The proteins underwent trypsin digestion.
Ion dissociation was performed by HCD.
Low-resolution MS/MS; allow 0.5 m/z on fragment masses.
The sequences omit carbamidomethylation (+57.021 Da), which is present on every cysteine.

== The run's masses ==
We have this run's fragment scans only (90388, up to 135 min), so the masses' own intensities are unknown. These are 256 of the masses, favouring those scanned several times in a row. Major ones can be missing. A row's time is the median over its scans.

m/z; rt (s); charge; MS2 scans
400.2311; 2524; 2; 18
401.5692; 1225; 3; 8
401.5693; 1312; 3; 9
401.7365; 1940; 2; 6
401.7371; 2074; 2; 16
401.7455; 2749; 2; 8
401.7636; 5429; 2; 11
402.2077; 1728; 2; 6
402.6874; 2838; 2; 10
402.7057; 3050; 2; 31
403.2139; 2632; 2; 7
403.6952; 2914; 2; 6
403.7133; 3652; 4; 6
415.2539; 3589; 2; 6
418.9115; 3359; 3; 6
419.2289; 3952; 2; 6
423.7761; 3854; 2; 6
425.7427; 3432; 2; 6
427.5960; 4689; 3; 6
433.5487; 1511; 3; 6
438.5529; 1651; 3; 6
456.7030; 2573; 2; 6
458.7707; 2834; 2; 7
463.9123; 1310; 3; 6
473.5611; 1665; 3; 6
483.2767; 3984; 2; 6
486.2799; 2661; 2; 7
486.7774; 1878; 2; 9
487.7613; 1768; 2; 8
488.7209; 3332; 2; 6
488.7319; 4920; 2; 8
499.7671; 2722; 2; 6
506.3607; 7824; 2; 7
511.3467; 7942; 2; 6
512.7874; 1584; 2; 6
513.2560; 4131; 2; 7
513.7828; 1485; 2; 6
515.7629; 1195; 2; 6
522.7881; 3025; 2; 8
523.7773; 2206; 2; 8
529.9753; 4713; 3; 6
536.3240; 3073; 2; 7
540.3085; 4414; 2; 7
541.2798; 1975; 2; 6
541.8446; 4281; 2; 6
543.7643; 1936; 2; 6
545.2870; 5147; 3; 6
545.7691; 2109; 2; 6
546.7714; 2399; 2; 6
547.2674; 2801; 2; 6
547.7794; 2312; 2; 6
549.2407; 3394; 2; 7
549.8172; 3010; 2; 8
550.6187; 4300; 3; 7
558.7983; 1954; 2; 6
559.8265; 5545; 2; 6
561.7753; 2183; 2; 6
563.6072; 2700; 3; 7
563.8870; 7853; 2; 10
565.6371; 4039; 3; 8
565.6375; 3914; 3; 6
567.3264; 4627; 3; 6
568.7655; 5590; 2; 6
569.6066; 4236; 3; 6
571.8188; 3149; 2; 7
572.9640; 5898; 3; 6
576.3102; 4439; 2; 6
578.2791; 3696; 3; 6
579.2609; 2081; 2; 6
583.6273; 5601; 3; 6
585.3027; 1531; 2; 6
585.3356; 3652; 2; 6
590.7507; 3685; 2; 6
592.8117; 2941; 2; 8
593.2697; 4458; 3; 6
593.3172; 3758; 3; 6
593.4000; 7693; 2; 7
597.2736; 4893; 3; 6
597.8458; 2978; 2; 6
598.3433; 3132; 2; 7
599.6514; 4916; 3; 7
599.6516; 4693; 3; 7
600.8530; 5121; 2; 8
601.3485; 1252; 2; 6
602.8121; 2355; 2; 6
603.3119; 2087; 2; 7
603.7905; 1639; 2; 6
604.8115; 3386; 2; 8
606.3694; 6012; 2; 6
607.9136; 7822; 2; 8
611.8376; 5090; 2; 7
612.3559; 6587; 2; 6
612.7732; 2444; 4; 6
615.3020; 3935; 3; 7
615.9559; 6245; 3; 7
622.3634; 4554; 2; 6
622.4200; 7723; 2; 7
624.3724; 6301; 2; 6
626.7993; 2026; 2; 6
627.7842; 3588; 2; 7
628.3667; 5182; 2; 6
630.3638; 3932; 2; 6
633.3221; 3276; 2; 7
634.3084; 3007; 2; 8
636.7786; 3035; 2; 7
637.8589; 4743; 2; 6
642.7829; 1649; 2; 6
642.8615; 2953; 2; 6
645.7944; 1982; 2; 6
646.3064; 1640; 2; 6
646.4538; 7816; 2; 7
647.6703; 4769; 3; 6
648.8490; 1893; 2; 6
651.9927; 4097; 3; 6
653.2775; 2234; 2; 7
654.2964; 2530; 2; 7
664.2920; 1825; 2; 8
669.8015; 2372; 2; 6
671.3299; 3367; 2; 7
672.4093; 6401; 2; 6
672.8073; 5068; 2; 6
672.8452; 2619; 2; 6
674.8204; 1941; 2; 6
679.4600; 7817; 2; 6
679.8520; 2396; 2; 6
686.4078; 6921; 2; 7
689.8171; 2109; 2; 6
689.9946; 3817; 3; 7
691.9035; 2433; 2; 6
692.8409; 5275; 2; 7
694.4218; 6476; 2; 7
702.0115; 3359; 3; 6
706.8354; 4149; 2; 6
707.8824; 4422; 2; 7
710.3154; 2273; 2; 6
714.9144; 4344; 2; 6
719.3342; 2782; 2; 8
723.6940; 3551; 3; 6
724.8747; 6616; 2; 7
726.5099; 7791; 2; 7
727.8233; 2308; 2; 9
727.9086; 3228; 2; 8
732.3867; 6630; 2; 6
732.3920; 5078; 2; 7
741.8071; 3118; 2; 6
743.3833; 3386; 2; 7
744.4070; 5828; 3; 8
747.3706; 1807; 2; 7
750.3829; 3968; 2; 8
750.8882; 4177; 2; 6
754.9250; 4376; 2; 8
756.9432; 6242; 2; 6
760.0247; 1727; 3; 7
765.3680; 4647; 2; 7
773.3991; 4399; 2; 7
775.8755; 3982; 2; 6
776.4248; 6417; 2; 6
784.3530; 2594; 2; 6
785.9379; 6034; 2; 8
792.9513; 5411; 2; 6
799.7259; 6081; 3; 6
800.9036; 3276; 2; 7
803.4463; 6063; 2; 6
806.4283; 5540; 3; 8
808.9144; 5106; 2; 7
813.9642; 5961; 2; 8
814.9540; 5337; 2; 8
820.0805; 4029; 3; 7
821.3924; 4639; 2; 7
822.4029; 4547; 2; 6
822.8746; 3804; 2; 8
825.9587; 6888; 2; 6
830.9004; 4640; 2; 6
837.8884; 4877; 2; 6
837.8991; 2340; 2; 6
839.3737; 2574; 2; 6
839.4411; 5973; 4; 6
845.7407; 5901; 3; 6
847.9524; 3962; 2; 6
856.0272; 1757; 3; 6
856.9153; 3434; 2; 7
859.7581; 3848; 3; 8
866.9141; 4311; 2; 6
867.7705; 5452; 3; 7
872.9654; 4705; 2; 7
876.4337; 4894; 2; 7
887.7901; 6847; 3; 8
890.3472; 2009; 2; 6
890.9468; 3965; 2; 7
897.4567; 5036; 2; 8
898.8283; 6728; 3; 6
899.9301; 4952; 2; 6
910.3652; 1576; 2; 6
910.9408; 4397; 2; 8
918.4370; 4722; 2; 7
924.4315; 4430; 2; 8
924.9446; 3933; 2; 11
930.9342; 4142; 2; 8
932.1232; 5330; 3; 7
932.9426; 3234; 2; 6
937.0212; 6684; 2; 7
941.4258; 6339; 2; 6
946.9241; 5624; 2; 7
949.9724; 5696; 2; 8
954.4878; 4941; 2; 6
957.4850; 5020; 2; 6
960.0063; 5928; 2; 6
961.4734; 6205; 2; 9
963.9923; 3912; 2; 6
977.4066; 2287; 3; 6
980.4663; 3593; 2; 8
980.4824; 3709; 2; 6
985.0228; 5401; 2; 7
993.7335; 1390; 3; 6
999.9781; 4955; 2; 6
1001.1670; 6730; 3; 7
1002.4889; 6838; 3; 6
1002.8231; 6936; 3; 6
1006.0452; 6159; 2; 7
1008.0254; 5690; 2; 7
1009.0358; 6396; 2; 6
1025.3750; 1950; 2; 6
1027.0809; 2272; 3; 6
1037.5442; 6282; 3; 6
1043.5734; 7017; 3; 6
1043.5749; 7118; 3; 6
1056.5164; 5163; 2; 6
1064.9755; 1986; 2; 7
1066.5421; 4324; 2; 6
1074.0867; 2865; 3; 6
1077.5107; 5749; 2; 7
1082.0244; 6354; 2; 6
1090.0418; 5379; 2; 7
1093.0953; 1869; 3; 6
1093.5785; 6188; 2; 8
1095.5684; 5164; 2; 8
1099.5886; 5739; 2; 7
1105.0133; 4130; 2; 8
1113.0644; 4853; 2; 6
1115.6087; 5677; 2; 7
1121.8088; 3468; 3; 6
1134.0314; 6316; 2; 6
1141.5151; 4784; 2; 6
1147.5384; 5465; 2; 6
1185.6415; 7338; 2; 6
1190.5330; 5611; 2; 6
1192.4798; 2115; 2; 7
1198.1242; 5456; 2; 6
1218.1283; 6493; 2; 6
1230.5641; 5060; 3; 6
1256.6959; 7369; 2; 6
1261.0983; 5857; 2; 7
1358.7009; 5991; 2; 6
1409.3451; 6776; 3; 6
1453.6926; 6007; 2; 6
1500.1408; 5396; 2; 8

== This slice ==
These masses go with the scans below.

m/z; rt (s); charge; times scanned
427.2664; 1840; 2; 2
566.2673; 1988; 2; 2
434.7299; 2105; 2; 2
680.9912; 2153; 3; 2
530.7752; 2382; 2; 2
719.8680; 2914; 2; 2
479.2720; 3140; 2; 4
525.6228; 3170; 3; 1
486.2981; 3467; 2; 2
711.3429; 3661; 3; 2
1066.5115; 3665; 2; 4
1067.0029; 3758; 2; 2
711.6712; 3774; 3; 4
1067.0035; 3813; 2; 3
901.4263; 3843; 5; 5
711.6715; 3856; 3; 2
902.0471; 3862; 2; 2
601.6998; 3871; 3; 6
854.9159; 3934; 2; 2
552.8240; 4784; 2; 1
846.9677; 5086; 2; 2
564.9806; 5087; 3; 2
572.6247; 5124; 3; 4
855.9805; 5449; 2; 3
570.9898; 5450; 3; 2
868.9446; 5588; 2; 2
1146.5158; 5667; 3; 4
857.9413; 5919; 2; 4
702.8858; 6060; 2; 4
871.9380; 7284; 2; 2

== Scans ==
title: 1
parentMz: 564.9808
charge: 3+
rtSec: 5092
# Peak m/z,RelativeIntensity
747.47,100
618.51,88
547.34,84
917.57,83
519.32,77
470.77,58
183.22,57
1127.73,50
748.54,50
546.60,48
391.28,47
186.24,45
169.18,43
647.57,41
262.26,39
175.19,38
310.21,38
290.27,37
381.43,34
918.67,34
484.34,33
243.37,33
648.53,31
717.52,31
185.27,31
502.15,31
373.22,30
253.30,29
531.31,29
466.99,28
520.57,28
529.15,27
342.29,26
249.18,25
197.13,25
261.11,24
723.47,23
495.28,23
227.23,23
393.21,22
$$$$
Fragment assignments:
m/z 175.19: y1
m/z 262.26: y2
m/z 391.28: y3
m/z 519.32: y4
m/z 618.51: y5
m/z 747.47: y6
m/z 917.57: y8
m/z 1127.73: y10
m/z 186.24: b2
m/z 495.28: b5
m/z 373.22: y3-H2O
m/z 169.18: b2-NH3
m/z 748.54: y6 13C
m/z 918.67: y8 13C
First choice: ANPVLAPLGLEVQESR [99%]

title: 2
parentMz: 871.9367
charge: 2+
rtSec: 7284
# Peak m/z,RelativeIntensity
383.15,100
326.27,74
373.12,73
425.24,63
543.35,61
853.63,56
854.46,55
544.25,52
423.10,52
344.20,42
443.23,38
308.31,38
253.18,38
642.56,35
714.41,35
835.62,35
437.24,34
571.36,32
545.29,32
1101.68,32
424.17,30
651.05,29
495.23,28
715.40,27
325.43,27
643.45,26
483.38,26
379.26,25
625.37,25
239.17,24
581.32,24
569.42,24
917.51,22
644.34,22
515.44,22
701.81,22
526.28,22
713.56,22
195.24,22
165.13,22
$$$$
Fragment assignments:
m/z 526.28: y5
m/z 917.51: y8
m/z 1101.68: y10
m/z 651.05: y12 2+
m/z 344.20: b3
m/z 443.23: b4
m/z 571.36: b5
m/z 642.56: b6
m/z 713.56: b7
m/z 326.27: b3-H2O
m/z 425.24: b4-H2O
m/z 625.37: b6-NH3
m/z 543.35: a5
First choice: (fo)-ITTVQAAIDYINGHQA [40%]

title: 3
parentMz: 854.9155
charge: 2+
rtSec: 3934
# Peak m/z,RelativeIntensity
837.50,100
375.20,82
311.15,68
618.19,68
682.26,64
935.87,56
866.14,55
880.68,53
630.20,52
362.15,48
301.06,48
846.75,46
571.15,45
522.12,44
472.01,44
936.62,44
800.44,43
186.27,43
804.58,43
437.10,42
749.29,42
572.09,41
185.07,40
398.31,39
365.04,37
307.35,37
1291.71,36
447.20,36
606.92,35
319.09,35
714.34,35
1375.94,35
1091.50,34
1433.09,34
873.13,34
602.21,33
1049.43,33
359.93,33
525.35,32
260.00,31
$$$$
Fragment assignments:
m/z 375.20: y3
m/z 522.12: y4
m/z 1091.50: y10
m/z 1291.71: y12
m/z 618.19: b6
m/z 260.00: b2 or y2
First choice: VCGTAEGVTALQM(ox)DIK [90%]

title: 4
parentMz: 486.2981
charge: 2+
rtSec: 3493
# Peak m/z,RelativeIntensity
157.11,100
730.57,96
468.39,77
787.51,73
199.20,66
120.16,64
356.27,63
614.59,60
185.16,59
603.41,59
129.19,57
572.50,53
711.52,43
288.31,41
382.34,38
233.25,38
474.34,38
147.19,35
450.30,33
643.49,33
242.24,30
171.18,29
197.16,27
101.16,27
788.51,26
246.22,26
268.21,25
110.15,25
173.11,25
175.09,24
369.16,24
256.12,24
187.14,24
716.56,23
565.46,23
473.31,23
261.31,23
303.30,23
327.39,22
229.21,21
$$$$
Fragment assignments:
m/z 147.19: y1
m/z 246.22: y2
m/z 303.30: y3
m/z 473.31: y5
m/z 572.50: y6
m/z 643.49: y7
m/z 730.57: y8
m/z 129.19: b2
m/z 242.24: b3
m/z 229.21: y2-NH3
m/z 382.34: b5-H2O
m/z 101.16: a2
First choice: GALSAVGIGVK [99%]

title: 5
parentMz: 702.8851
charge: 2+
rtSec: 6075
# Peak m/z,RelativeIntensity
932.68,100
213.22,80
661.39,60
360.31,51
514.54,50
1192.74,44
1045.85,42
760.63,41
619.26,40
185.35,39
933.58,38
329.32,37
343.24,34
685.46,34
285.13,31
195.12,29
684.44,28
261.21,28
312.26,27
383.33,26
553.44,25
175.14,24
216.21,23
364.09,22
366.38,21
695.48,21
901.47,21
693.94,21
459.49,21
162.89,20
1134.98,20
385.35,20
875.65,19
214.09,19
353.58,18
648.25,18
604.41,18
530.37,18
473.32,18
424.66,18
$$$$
Fragment assignments:
m/z 175.14: y1
m/z 329.32: y3
m/z 514.54: y5
m/z 661.39: y6
m/z 760.63: y7
m/z 875.65: y8
m/z 932.68: y9
m/z 1045.85: y10
m/z 1192.74: y11
m/z 213.22: b2
m/z 360.31: b3
m/z 473.32: b4
m/z 530.37: b5
m/z 312.26: y3-NH3
m/z 195.12: b2-H2O
m/z 185.35: a2
m/z 693.94: prec-H2O 2+
m/z 933.58: y9 13C
First choice: VLFIGDVFGQPGR [99%]

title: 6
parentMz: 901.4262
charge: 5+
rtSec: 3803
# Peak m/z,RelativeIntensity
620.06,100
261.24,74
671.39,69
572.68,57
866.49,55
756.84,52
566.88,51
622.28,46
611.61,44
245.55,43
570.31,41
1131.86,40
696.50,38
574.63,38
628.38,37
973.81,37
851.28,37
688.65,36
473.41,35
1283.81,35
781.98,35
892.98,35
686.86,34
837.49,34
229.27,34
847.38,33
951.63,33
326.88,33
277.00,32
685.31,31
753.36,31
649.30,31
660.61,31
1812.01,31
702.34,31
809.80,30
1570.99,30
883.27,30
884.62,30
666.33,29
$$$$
Fragment assignments: no ion series assigned
First choice: no reliable match

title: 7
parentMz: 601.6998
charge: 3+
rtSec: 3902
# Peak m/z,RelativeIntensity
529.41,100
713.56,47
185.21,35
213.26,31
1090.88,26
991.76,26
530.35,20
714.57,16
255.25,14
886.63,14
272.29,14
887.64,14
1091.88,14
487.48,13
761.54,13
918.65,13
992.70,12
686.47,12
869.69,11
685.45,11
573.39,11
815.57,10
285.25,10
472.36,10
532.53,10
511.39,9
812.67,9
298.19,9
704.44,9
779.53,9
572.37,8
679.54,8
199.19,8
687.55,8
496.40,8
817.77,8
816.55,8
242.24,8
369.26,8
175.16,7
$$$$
Fragment assignments:
m/z 175.16: y1
m/z 272.29: y2
m/z 472.36: y4
m/z 529.41: y5
m/z 713.56: y7
m/z 812.67: y8
m/z 869.69: y9
m/z 213.26: b2
m/z 679.54: b7
m/z 991.76: b11
m/z 496.40: b11 2+
m/z 1090.88: b12
m/z 255.25: y2-NH3
m/z 511.39: y5-H2O
m/z 185.21: a2
m/z 487.48: b11-H2O 2+ or y16-H2O 3+
m/z 530.35: y5 13C
m/z 714.57: y7 13C
m/z 992.70: b11 13C
m/z 1091.88: b12 13C
First choice: VLLKPAGPGTGVIAGTVPR [99%]

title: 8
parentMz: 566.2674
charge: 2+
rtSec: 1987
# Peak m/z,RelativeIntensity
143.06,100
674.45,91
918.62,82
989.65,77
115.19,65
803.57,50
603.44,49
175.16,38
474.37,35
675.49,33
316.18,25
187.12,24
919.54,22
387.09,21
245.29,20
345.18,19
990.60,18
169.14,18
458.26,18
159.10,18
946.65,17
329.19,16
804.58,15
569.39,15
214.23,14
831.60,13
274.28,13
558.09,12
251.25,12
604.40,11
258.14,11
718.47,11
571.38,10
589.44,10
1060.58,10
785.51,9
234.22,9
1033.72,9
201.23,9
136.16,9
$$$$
Fragment assignments:
m/z 175.16: y1
m/z 274.28: y2
m/z 345.18: y3
m/z 474.37: y4
m/z 603.44: y5
m/z 674.45: y6
m/z 803.57: y7
m/z 918.62: y8
m/z 989.65: y9
m/z 1060.58: y10
m/z 143.06: b2
m/z 214.23: b3
m/z 329.19: b4
m/z 458.26: b5
m/z 785.51: y7-H2O
m/z 115.19: a2
m/z 604.40: y5 13C
m/z 675.49: y6 13C
m/z 804.58: y7 13C
m/z 919.54: y8 13C
m/z 990.60: y9 13C
First choice: AAADEAEEAVR [99%]

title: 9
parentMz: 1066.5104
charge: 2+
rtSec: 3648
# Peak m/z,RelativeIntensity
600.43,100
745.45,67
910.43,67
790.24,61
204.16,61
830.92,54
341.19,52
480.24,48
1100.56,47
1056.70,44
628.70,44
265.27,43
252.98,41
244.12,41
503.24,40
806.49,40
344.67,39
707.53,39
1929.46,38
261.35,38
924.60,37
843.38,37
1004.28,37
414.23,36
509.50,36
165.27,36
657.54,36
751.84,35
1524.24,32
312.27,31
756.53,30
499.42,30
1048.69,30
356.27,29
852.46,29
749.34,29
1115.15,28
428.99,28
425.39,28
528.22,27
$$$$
Fragment assignments:
m/z 204.16: y2
m/z 503.24: y5
m/z 600.43: y6
m/z 356.27: b3
m/z 657.54: b6
m/z 428.99: y4-NH3
First choice: KLNEGDEVEFEIEPGQNGK [90%]

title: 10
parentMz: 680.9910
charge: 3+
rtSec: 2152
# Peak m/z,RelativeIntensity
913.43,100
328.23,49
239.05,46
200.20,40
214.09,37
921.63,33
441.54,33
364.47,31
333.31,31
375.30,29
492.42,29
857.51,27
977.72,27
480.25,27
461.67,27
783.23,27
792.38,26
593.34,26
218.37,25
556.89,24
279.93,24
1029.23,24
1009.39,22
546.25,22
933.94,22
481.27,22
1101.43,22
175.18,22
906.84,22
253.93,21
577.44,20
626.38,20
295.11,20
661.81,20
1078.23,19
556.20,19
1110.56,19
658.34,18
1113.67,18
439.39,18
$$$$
Fragment assignments:
m/z 175.18: y1
m/z 492.42: y4
m/z 593.34: y5
m/z 857.51: y15 2+
m/z 921.63: y16 2+
m/z 200.20: b2
m/z 328.23: b3
m/z 933.94: b17 2+
First choice: AQQLQAEHDQALDTETSR [90%]

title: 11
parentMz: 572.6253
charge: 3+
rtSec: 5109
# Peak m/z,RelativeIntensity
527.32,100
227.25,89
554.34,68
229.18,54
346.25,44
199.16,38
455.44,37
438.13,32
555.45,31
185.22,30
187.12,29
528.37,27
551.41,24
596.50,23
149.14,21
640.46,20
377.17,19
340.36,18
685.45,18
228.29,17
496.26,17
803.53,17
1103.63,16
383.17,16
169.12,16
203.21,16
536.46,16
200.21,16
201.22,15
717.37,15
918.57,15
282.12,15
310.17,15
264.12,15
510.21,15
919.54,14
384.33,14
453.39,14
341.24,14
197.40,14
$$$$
Fragment assignments:
m/z 527.32: y5
m/z 264.12: y5 2+
m/z 640.46: y6
m/z 803.53: y7
m/z 918.57: y8
m/z 685.45: b7
m/z 510.21: y5-NH3
m/z 596.50: b6-H2O
m/z 187.12: a2
m/z 528.37: y5 13C
First choice: ITTVQAAIDYIN(deam)GHQA [85%]; ITTVQAAIDYINGHQ(deam)A [5%]
These differ only in where the modification sits.

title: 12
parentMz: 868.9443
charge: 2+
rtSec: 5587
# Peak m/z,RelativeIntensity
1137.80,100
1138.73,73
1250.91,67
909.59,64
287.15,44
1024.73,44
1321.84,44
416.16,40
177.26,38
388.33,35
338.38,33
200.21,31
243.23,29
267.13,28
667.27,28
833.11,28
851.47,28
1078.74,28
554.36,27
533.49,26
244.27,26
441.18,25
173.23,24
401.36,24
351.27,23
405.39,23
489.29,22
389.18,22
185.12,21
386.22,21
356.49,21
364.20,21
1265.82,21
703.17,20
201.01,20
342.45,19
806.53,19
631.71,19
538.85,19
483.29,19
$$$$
Fragment assignments:
m/z 338.38: y2
m/z 667.27: y5
m/z 909.59: y7
m/z 1024.73: y8
m/z 1137.80: y9
m/z 1250.91: y10
m/z 1321.84: y11
m/z 416.16: b4
m/z 173.23: a2
m/z 388.33: a4
m/z 1138.73: y9 13C
First choice: VTSQAILDEITNNYR [99%]

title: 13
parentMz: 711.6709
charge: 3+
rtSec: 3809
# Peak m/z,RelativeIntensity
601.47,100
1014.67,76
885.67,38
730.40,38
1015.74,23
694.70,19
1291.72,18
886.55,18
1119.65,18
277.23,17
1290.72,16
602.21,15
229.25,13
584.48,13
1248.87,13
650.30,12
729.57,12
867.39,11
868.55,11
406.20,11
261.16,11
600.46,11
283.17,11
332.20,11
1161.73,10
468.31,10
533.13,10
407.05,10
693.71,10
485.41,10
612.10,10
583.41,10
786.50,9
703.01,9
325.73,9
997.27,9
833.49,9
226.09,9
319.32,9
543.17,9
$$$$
Fragment assignments:
m/z 319.32: y3
m/z 601.47: y6
m/z 730.40: y7
m/z 1119.65: y10
m/z 1248.87: y11
m/z 485.41: b4
m/z 786.50: b7
m/z 885.67: b8
m/z 1014.67: b9
m/z 1161.73: b10
m/z 1290.72: b11
m/z 583.41: y6-H2O
m/z 584.48: y6-NH3
m/z 468.31: b4-NH3
m/z 693.71: b12-H2O 2+
m/z 886.55: b8 13C
m/z 1015.74: b9 13C
First choice: KLNEGDEVEFEIEPGQN(deam)GK [90%]

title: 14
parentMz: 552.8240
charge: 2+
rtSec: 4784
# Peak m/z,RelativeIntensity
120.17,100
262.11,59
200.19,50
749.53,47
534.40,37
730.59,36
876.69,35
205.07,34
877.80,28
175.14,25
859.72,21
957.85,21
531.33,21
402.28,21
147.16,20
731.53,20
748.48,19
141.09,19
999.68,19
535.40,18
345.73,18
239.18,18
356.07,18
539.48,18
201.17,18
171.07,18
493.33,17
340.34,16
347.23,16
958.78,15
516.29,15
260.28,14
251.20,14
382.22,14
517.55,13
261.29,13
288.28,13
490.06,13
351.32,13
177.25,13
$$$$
Fragment assignments:
m/z 147.16: y1
m/z 260.28: y2
m/z 402.28: y4
m/z 730.59: y7
m/z 205.07: b2
m/z 262.11: b3
m/z 177.25: a2
m/z 347.23: a4
m/z 731.53: y7 13C
First choice: FGGLSQLAALK [99%]

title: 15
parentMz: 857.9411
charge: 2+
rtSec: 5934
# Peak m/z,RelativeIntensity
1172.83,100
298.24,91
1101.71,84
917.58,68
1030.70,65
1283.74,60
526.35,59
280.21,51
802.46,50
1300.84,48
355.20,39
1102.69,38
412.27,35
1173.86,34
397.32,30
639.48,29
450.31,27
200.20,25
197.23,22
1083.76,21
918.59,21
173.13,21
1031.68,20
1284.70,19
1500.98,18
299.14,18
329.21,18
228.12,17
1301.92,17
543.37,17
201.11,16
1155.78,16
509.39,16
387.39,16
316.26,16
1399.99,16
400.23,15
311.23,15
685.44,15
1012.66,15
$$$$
Fragment assignments:
m/z 355.20: y3
m/z 412.27: y4
m/z 526.35: y5
m/z 639.48: y6
m/z 802.46: y7
m/z 917.58: y8
m/z 1030.70: y9
m/z 1101.71: y10
m/z 1172.83: y11
m/z 1300.84: y12
m/z 1399.99: y13
m/z 1500.98: y14
m/z 316.26: b3
m/z 543.37: b5
m/z 685.44: b7
m/z 200.20: y2-H2O
m/z 509.39: y5-NH3
m/z 1012.66: y9-H2O
m/z 1083.76: y10-H2O
m/z 1155.78: y11-NH3
m/z 197.23: b2-H2O
m/z 298.24: b3-H2O
m/z 397.32: b4-H2O
m/z 387.39: a4
m/z 918.59: y8 13C
m/z 1031.68: y9 13C
m/z 1102.69: y10 13C
m/z 1173.86: y11 13C
m/z 1301.92: y12 13C
First choice: ITTVQAAIDYINGHQA [99%]

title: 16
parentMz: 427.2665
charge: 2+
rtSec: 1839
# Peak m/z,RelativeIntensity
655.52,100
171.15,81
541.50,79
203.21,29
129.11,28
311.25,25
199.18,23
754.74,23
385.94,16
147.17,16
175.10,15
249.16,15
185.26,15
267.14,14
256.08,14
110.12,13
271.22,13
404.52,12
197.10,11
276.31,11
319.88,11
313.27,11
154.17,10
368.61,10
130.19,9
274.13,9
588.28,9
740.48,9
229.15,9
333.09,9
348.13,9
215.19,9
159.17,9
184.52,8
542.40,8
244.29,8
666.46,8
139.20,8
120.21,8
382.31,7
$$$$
Fragment assignments:
m/z 175.10: y1
m/z 274.13: y2
m/z 541.50: y5
m/z 271.22: y5 2+
m/z 655.52: y6
m/z 754.74: y7
m/z 199.18: b2
m/z 313.27: b3
m/z 171.15: a2
m/z 382.31: a4
m/z 542.40: y5 13C
First choice: VVNPAVVR [99%]

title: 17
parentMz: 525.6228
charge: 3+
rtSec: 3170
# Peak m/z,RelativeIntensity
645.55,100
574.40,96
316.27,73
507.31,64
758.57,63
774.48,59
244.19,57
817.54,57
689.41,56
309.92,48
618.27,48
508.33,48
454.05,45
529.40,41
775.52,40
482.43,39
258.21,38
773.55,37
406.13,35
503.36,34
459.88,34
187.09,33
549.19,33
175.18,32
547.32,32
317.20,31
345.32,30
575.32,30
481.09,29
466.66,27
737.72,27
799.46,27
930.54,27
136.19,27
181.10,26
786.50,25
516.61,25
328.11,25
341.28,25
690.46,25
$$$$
Fragment assignments:
m/z 503.36: y5
m/z 574.40: y6
m/z 758.57: y8
m/z 547.32: b5
m/z 618.27: b6
m/z 309.92: b6 2+
m/z 689.41: b7
m/z 345.32: b7 2+
m/z 817.54: b8
m/z 930.54: b9
m/z 799.46: b8-H2O
m/z 136.19: imm. Y
m/z 575.32: y6 13C
m/z 690.46: b7 13C
First choice: KGTPYAAQLAAADAVK [99%]

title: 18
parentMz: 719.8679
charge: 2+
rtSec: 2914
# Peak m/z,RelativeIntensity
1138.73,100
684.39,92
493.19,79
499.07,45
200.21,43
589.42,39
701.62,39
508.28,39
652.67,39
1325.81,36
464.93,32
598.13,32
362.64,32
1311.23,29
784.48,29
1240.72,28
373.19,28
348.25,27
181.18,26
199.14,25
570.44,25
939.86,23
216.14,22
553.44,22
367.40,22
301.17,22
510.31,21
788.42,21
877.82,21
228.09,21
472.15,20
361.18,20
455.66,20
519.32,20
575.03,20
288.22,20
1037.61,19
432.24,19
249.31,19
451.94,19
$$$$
Fragment assignments:
m/z 684.39: y6
m/z 1138.73: y10
m/z 200.21: b2
m/z 301.17: b3
m/z 1037.61: b10
m/z 510.31: b5-NH3
First choice: AQTPEDLPGQINR [90%]

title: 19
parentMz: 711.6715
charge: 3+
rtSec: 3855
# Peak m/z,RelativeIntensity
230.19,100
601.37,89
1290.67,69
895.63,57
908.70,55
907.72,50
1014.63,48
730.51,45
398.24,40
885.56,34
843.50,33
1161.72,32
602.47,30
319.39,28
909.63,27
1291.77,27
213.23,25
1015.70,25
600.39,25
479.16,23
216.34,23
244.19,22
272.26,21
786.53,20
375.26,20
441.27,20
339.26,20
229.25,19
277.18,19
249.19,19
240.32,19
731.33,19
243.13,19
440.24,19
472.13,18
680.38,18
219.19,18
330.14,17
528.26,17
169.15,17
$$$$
Same precursor as scan 13. Shared peaks include scan 13's b7, b8, b9, b10, b11, y3, y6 and y7.
Fragment assignments:
m/z 319.39: y3
m/z 601.37: y6
m/z 730.51: y7
m/z 843.50: y8
m/z 786.53: b7
m/z 885.56: b8
m/z 1014.63: b9
m/z 1161.72: b10
m/z 1290.67: b11
m/z 339.26: b3-NH3
m/z 602.47: y6 13C
m/z 731.33: y7 13C
m/z 1015.70: b9 13C
m/z 1291.77: b11 13C
First choice: KLNEGDEVEFEIEPGQN(deam)GK [75%]

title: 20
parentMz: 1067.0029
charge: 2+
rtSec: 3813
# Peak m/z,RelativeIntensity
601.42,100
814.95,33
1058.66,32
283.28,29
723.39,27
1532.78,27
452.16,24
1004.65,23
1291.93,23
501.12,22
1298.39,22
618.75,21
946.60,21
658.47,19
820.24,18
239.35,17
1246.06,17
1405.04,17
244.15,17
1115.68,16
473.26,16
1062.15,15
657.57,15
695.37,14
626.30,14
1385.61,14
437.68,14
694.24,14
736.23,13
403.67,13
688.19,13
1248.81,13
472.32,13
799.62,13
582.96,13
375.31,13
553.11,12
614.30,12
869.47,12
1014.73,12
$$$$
Fragment assignments: no ion series assigned
First choice: no reliable match

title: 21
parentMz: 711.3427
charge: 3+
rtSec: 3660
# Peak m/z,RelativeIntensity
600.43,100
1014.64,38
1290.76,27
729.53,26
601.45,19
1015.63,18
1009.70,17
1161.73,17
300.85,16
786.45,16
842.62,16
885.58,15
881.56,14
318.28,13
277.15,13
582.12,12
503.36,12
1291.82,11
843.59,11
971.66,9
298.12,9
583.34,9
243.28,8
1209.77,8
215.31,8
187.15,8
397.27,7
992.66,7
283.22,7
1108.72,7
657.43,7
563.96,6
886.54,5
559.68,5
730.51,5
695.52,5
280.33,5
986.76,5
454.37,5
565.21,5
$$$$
Same neutral mass as scan 9, in a different charge state and at about the same time. Recurring here: scan 9's b6, y5 and y6.
Fragment assignments:
m/z 318.28: y3
m/z 503.36: y5
m/z 600.43: y6
m/z 300.85: y6 2+
m/z 729.53: y7
m/z 842.62: y8
m/z 971.66: y9
m/z 243.28: b4 2+
m/z 657.43: b6
m/z 786.45: b7
m/z 885.58: b8
m/z 1014.64: b9
m/z 1161.73: b10
m/z 1290.76: b11
m/z 601.45: y6 13C
m/z 730.51: y7 13C
m/z 843.59: y8 13C
m/z 886.54: b8 13C
m/z 1015.63: b9 13C
m/z 1291.82: b11 13C
First choice: KLNEGDEVEFEIEPGQNGK [99%]

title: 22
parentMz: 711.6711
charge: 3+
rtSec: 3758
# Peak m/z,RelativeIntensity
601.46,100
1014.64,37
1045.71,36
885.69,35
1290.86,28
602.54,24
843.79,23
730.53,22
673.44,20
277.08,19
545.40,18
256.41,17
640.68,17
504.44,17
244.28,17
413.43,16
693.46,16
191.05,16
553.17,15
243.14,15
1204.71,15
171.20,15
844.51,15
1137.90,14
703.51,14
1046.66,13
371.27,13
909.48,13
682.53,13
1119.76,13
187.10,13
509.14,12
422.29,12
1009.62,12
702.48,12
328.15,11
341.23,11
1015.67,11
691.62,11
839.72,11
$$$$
Same precursor as scan 13. The peaks in common include scan 13's b8, b9, b11, y6, y7 and y10.
Fragment assignments:
m/z 504.44: y5
m/z 601.46: y6
m/z 730.53: y7
m/z 422.29: y8 2+
m/z 1119.76: y10
m/z 885.69: b8
m/z 1014.64: b9
m/z 1290.86: b11
m/z 702.48: b12 2+
m/z 693.46: b12-H2O 2+
m/z 602.54: y6 13C
m/z 1015.67: b9 13C
First choice: KLNEGDEVEFEIEPGQN(deam)GK [85%]; KLNEGDEVEFEIEPGQ(deam)NGK [5%]
These differ only in where the modification sits.

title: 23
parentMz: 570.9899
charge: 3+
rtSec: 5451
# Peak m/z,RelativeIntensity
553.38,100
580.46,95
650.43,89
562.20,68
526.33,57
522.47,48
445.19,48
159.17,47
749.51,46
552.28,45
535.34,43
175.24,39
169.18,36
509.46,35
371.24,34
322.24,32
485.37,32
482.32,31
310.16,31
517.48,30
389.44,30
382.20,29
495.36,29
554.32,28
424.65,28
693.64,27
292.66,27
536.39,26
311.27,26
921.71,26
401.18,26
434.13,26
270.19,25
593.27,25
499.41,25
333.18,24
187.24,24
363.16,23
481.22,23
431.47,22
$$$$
Fragment assignments:
m/z 175.24: y1
m/z 322.24: y2
m/z 650.43: y6
m/z 749.51: y7
m/z 921.71: y9
m/z 509.46: b5
m/z 580.46: b6
m/z 693.64: b7
m/z 522.47: b11-H2O 2+
m/z 169.18: a2
m/z 593.27: y5 or y12-H2O 2+
First choice: PVLQAALPTAVGEAAFR [99%]

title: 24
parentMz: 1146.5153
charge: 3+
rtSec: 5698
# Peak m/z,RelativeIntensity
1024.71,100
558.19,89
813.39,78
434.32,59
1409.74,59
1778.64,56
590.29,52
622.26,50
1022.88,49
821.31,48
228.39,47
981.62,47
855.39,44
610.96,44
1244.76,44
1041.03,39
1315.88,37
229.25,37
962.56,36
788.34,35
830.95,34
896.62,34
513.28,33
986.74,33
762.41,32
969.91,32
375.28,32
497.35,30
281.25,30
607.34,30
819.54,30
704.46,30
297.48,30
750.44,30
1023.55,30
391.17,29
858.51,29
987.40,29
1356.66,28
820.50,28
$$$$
Fragment assignments: no ion series assigned
First choice: none found

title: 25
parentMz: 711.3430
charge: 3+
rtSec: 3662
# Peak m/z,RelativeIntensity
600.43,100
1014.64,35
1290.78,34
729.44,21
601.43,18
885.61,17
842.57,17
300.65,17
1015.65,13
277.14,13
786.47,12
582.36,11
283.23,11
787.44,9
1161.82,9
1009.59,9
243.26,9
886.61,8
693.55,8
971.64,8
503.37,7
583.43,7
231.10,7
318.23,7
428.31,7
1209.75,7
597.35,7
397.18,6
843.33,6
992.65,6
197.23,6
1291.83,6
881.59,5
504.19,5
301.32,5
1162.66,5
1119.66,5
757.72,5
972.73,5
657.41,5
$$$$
Same precursor as scan 21 and at about the same time. Recurring here: scan 21's b11, y3, y5, y6, y6 2+, y7, y8 and y9.
Fragment assignments:
m/z 318.23: y3
m/z 503.37: y5
m/z 600.43: y6
m/z 300.65: y6 2+
m/z 729.44: y7
m/z 842.57: y8
m/z 971.64: y9
m/z 243.26: b4 2+
m/z 657.41: b6
m/z 786.47: b7
m/z 885.61: b8
m/z 1014.64: b9
m/z 1161.82: b10
m/z 1290.78: b11
m/z 428.31: y4-H2O
m/z 582.36: y6-H2O
m/z 693.55: b12-H2O 2+
m/z 601.43: y6 13C
m/z 886.61: b8 13C
m/z 972.73: y9 13C
m/z 1015.65: b9 13C
m/z 1162.66: b10 13C
m/z 1291.83: b11 13C
First choice: KLNEGDEVEFEIEPGQNGK [99%]

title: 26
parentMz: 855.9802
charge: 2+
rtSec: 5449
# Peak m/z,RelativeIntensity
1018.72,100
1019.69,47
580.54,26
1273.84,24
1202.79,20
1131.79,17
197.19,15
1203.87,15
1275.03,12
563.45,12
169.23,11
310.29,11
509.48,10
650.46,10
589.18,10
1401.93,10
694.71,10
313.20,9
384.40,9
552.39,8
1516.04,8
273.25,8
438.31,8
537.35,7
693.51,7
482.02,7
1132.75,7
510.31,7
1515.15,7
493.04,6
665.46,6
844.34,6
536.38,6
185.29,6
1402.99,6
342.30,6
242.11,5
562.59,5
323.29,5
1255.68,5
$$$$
The same neutral mass as scan 23, in a different charge state and at about the same time. The peaks in common include that scan's b5, b6, b7 and y6.
Fragment assignments:
m/z 650.46: y6
m/z 1018.72: y10
m/z 1131.79: y11
m/z 1202.79: y12
m/z 1273.84: y13
m/z 1401.93: y14
m/z 1515.15: y15
m/z 197.19: b2
m/z 310.29: b3
m/z 438.31: b4
m/z 509.48: b5
m/z 580.54: b6
m/z 693.51: b7
m/z 1255.68: y13-H2O
m/z 562.59: b6-H2O
m/z 563.45: b6-NH3
m/z 169.23: a2
m/z 552.39: a6
m/z 665.46: a7
m/z 1019.69: y10 13C
m/z 1132.75: y11 13C
m/z 1203.87: y12 13C
m/z 1275.03: y13 13C
m/z 1402.99: y14 13C
First choice: PVLQAALPTAVGEAAFR [90%]

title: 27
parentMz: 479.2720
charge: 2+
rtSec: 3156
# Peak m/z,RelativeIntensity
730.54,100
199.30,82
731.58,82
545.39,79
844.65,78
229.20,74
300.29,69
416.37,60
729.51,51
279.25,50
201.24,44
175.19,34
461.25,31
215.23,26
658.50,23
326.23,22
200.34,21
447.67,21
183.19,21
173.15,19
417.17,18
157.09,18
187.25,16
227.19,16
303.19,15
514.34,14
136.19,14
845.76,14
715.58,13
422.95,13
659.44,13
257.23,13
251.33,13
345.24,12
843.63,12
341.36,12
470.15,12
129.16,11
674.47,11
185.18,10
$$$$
Fragment assignments:
m/z 175.19: y1
m/z 345.24: y3
m/z 416.37: y4
m/z 545.39: y5
m/z 658.50: y6
m/z 729.51: y7
m/z 844.65: y8
m/z 422.95: y8 2+
m/z 229.20: b2
m/z 300.29: b3
m/z 257.23: y2-NH3
m/z 201.24: a2
m/z 514.34: a5
m/z 417.17: y4 13C
m/z 659.44: y6 13C
m/z 845.76: y8 13C
First choice: IDALEAAVR [99%]

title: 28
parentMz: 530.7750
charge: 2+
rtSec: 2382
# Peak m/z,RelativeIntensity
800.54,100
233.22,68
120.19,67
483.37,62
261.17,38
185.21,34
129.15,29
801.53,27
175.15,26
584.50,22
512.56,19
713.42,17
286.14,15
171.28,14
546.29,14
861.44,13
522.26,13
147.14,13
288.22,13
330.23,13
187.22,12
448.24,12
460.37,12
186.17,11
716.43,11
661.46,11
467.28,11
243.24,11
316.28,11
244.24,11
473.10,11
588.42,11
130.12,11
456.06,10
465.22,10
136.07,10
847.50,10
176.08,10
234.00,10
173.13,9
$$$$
Fragment assignments:
m/z 175.15: y1
m/z 483.37: y5
m/z 584.50: y6
m/z 713.42: y7
m/z 800.54: y8
m/z 261.17: b2
m/z 243.24: b2-H2O
m/z 330.23: b3-H2O
m/z 233.22: a2
m/z 801.53: y8 13C
First choice: FLSETPGPGR [99%]

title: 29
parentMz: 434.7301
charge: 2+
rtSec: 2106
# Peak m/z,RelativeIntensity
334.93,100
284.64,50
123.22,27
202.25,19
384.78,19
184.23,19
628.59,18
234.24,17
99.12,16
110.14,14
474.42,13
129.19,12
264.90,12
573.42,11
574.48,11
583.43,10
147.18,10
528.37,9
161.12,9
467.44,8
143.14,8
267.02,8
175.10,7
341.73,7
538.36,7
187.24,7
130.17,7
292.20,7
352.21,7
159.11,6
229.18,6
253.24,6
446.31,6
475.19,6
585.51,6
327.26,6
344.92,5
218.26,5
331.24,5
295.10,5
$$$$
Fragment assignments: no ion series assigned
First choice: unidentified

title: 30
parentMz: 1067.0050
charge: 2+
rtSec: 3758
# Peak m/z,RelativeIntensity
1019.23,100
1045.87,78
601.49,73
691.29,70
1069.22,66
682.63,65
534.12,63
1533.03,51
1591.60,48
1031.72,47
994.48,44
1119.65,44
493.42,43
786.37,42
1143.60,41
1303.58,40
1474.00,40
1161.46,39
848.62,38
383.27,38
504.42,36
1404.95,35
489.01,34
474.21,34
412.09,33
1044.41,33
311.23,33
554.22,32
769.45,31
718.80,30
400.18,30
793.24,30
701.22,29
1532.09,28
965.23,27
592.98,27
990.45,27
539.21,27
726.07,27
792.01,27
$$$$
Fragment assignments:
m/z 504.42: y5
m/z 601.49: y6
m/z 1119.65: y10
m/z 1591.60: y14
m/z 786.37: b7
m/z 1161.46: b10
m/z 769.45: b7-NH3
m/z 1143.60: b10-H2O
First choice: KLNEGDEVEFEIEPGQN(deam)GK [45%]

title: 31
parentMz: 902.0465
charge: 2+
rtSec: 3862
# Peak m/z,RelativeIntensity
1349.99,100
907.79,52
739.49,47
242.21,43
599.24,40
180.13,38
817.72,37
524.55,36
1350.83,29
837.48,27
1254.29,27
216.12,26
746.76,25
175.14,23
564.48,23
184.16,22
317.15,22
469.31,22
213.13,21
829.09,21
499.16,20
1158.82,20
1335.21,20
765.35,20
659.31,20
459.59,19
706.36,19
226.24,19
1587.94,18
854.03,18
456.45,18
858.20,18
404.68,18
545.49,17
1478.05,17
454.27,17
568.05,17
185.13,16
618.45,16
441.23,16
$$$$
Fragment assignments:
m/z 175.14: y1
m/z 1349.99: y15
m/z 1478.05: y16
m/z 739.49: y16 2+
m/z 213.13: b2
m/z 454.27: b4
m/z 1350.83: y15 13C
First choice: VLLKPAGPGTGVIAGTVPR [90%]

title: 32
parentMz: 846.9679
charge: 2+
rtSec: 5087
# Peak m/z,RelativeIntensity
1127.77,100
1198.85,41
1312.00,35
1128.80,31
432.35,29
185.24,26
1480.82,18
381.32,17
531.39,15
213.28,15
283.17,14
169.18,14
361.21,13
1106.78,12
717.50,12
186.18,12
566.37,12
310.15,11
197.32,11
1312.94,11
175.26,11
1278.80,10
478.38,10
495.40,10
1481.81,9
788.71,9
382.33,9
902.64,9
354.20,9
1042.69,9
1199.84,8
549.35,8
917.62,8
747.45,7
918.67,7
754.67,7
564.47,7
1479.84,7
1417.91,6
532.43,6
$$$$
The same neutral mass as scan 1, at another charge and at about the same time. Shared peaks include scan 1's b5, y1, y6, y8 and y10.
Fragment assignments:
m/z 175.26: y1
m/z 747.45: y6
m/z 917.62: y8
m/z 1127.77: y10
m/z 564.47: y10 2+
m/z 1198.85: y11
m/z 1312.00: y12
m/z 754.67: y14 2+
m/z 283.17: b3
m/z 495.40: b5
m/z 566.37: b6
m/z 169.18: b2-NH3
m/z 478.38: b5-NH3
m/z 549.35: b6-NH3
m/z 354.20: a4
m/z 1128.80: y10 13C
m/z 1199.84: y11 13C
m/z 1312.94: y12 13C
First choice: ANPVLAPLGLEVQESR [99%]

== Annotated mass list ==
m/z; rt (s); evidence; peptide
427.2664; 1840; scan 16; VVNPAVVR
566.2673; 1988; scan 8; AAADEAEEAVR
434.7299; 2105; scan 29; unassigned
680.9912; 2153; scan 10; AQQLQAEHDQALDTETSR
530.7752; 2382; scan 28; FLSETPGPGR
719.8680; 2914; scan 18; AQTPEDLPGQINR
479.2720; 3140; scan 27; IDALEAAVR
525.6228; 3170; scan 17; KGTPYAAQLAAADAVK
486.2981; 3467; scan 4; GALSAVGIGVK
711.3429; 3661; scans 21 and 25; KLNEGDEVEFEIEPGQNGK
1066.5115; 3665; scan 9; KLNEGDEVEFEIEPGQNGK
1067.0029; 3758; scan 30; KLNEGDEVEFEIEPGQN(deam)GK (only a guess)
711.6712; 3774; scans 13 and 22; KLNEGDEVEFEIEPGQN(deam)GK
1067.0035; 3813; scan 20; unassigned
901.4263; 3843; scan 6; unassigned
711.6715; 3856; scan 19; KLNEGDEVEFEIEPGQN(deam)GK (uncertain)
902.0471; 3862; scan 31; VLLKPAGPGTGVIAGTVPR
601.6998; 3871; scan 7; VLLKPAGPGTGVIAGTVPR
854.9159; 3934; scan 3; VCGTAEGVTALQM(ox)DIK
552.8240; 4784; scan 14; FGGLSQLAALK
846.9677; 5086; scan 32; ANPVLAPLGLEVQESR
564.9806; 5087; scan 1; ANPVLAPLGLEVQESR
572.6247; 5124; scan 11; ITTVQAAIDYIN(deam)GHQA (site uncertain)
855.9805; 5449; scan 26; PVLQAALPTAVGEAAFR
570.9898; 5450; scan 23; PVLQAALPTAVGEAAFR
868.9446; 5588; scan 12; VTSQAILDEITNNYR
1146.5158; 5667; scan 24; unassigned
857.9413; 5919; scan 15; ITTVQAAIDYINGHQA
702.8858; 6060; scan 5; VLFIGDVFGQPGR
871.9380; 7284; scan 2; (fo)-ITTVQAAIDYINGHQA (only a guess)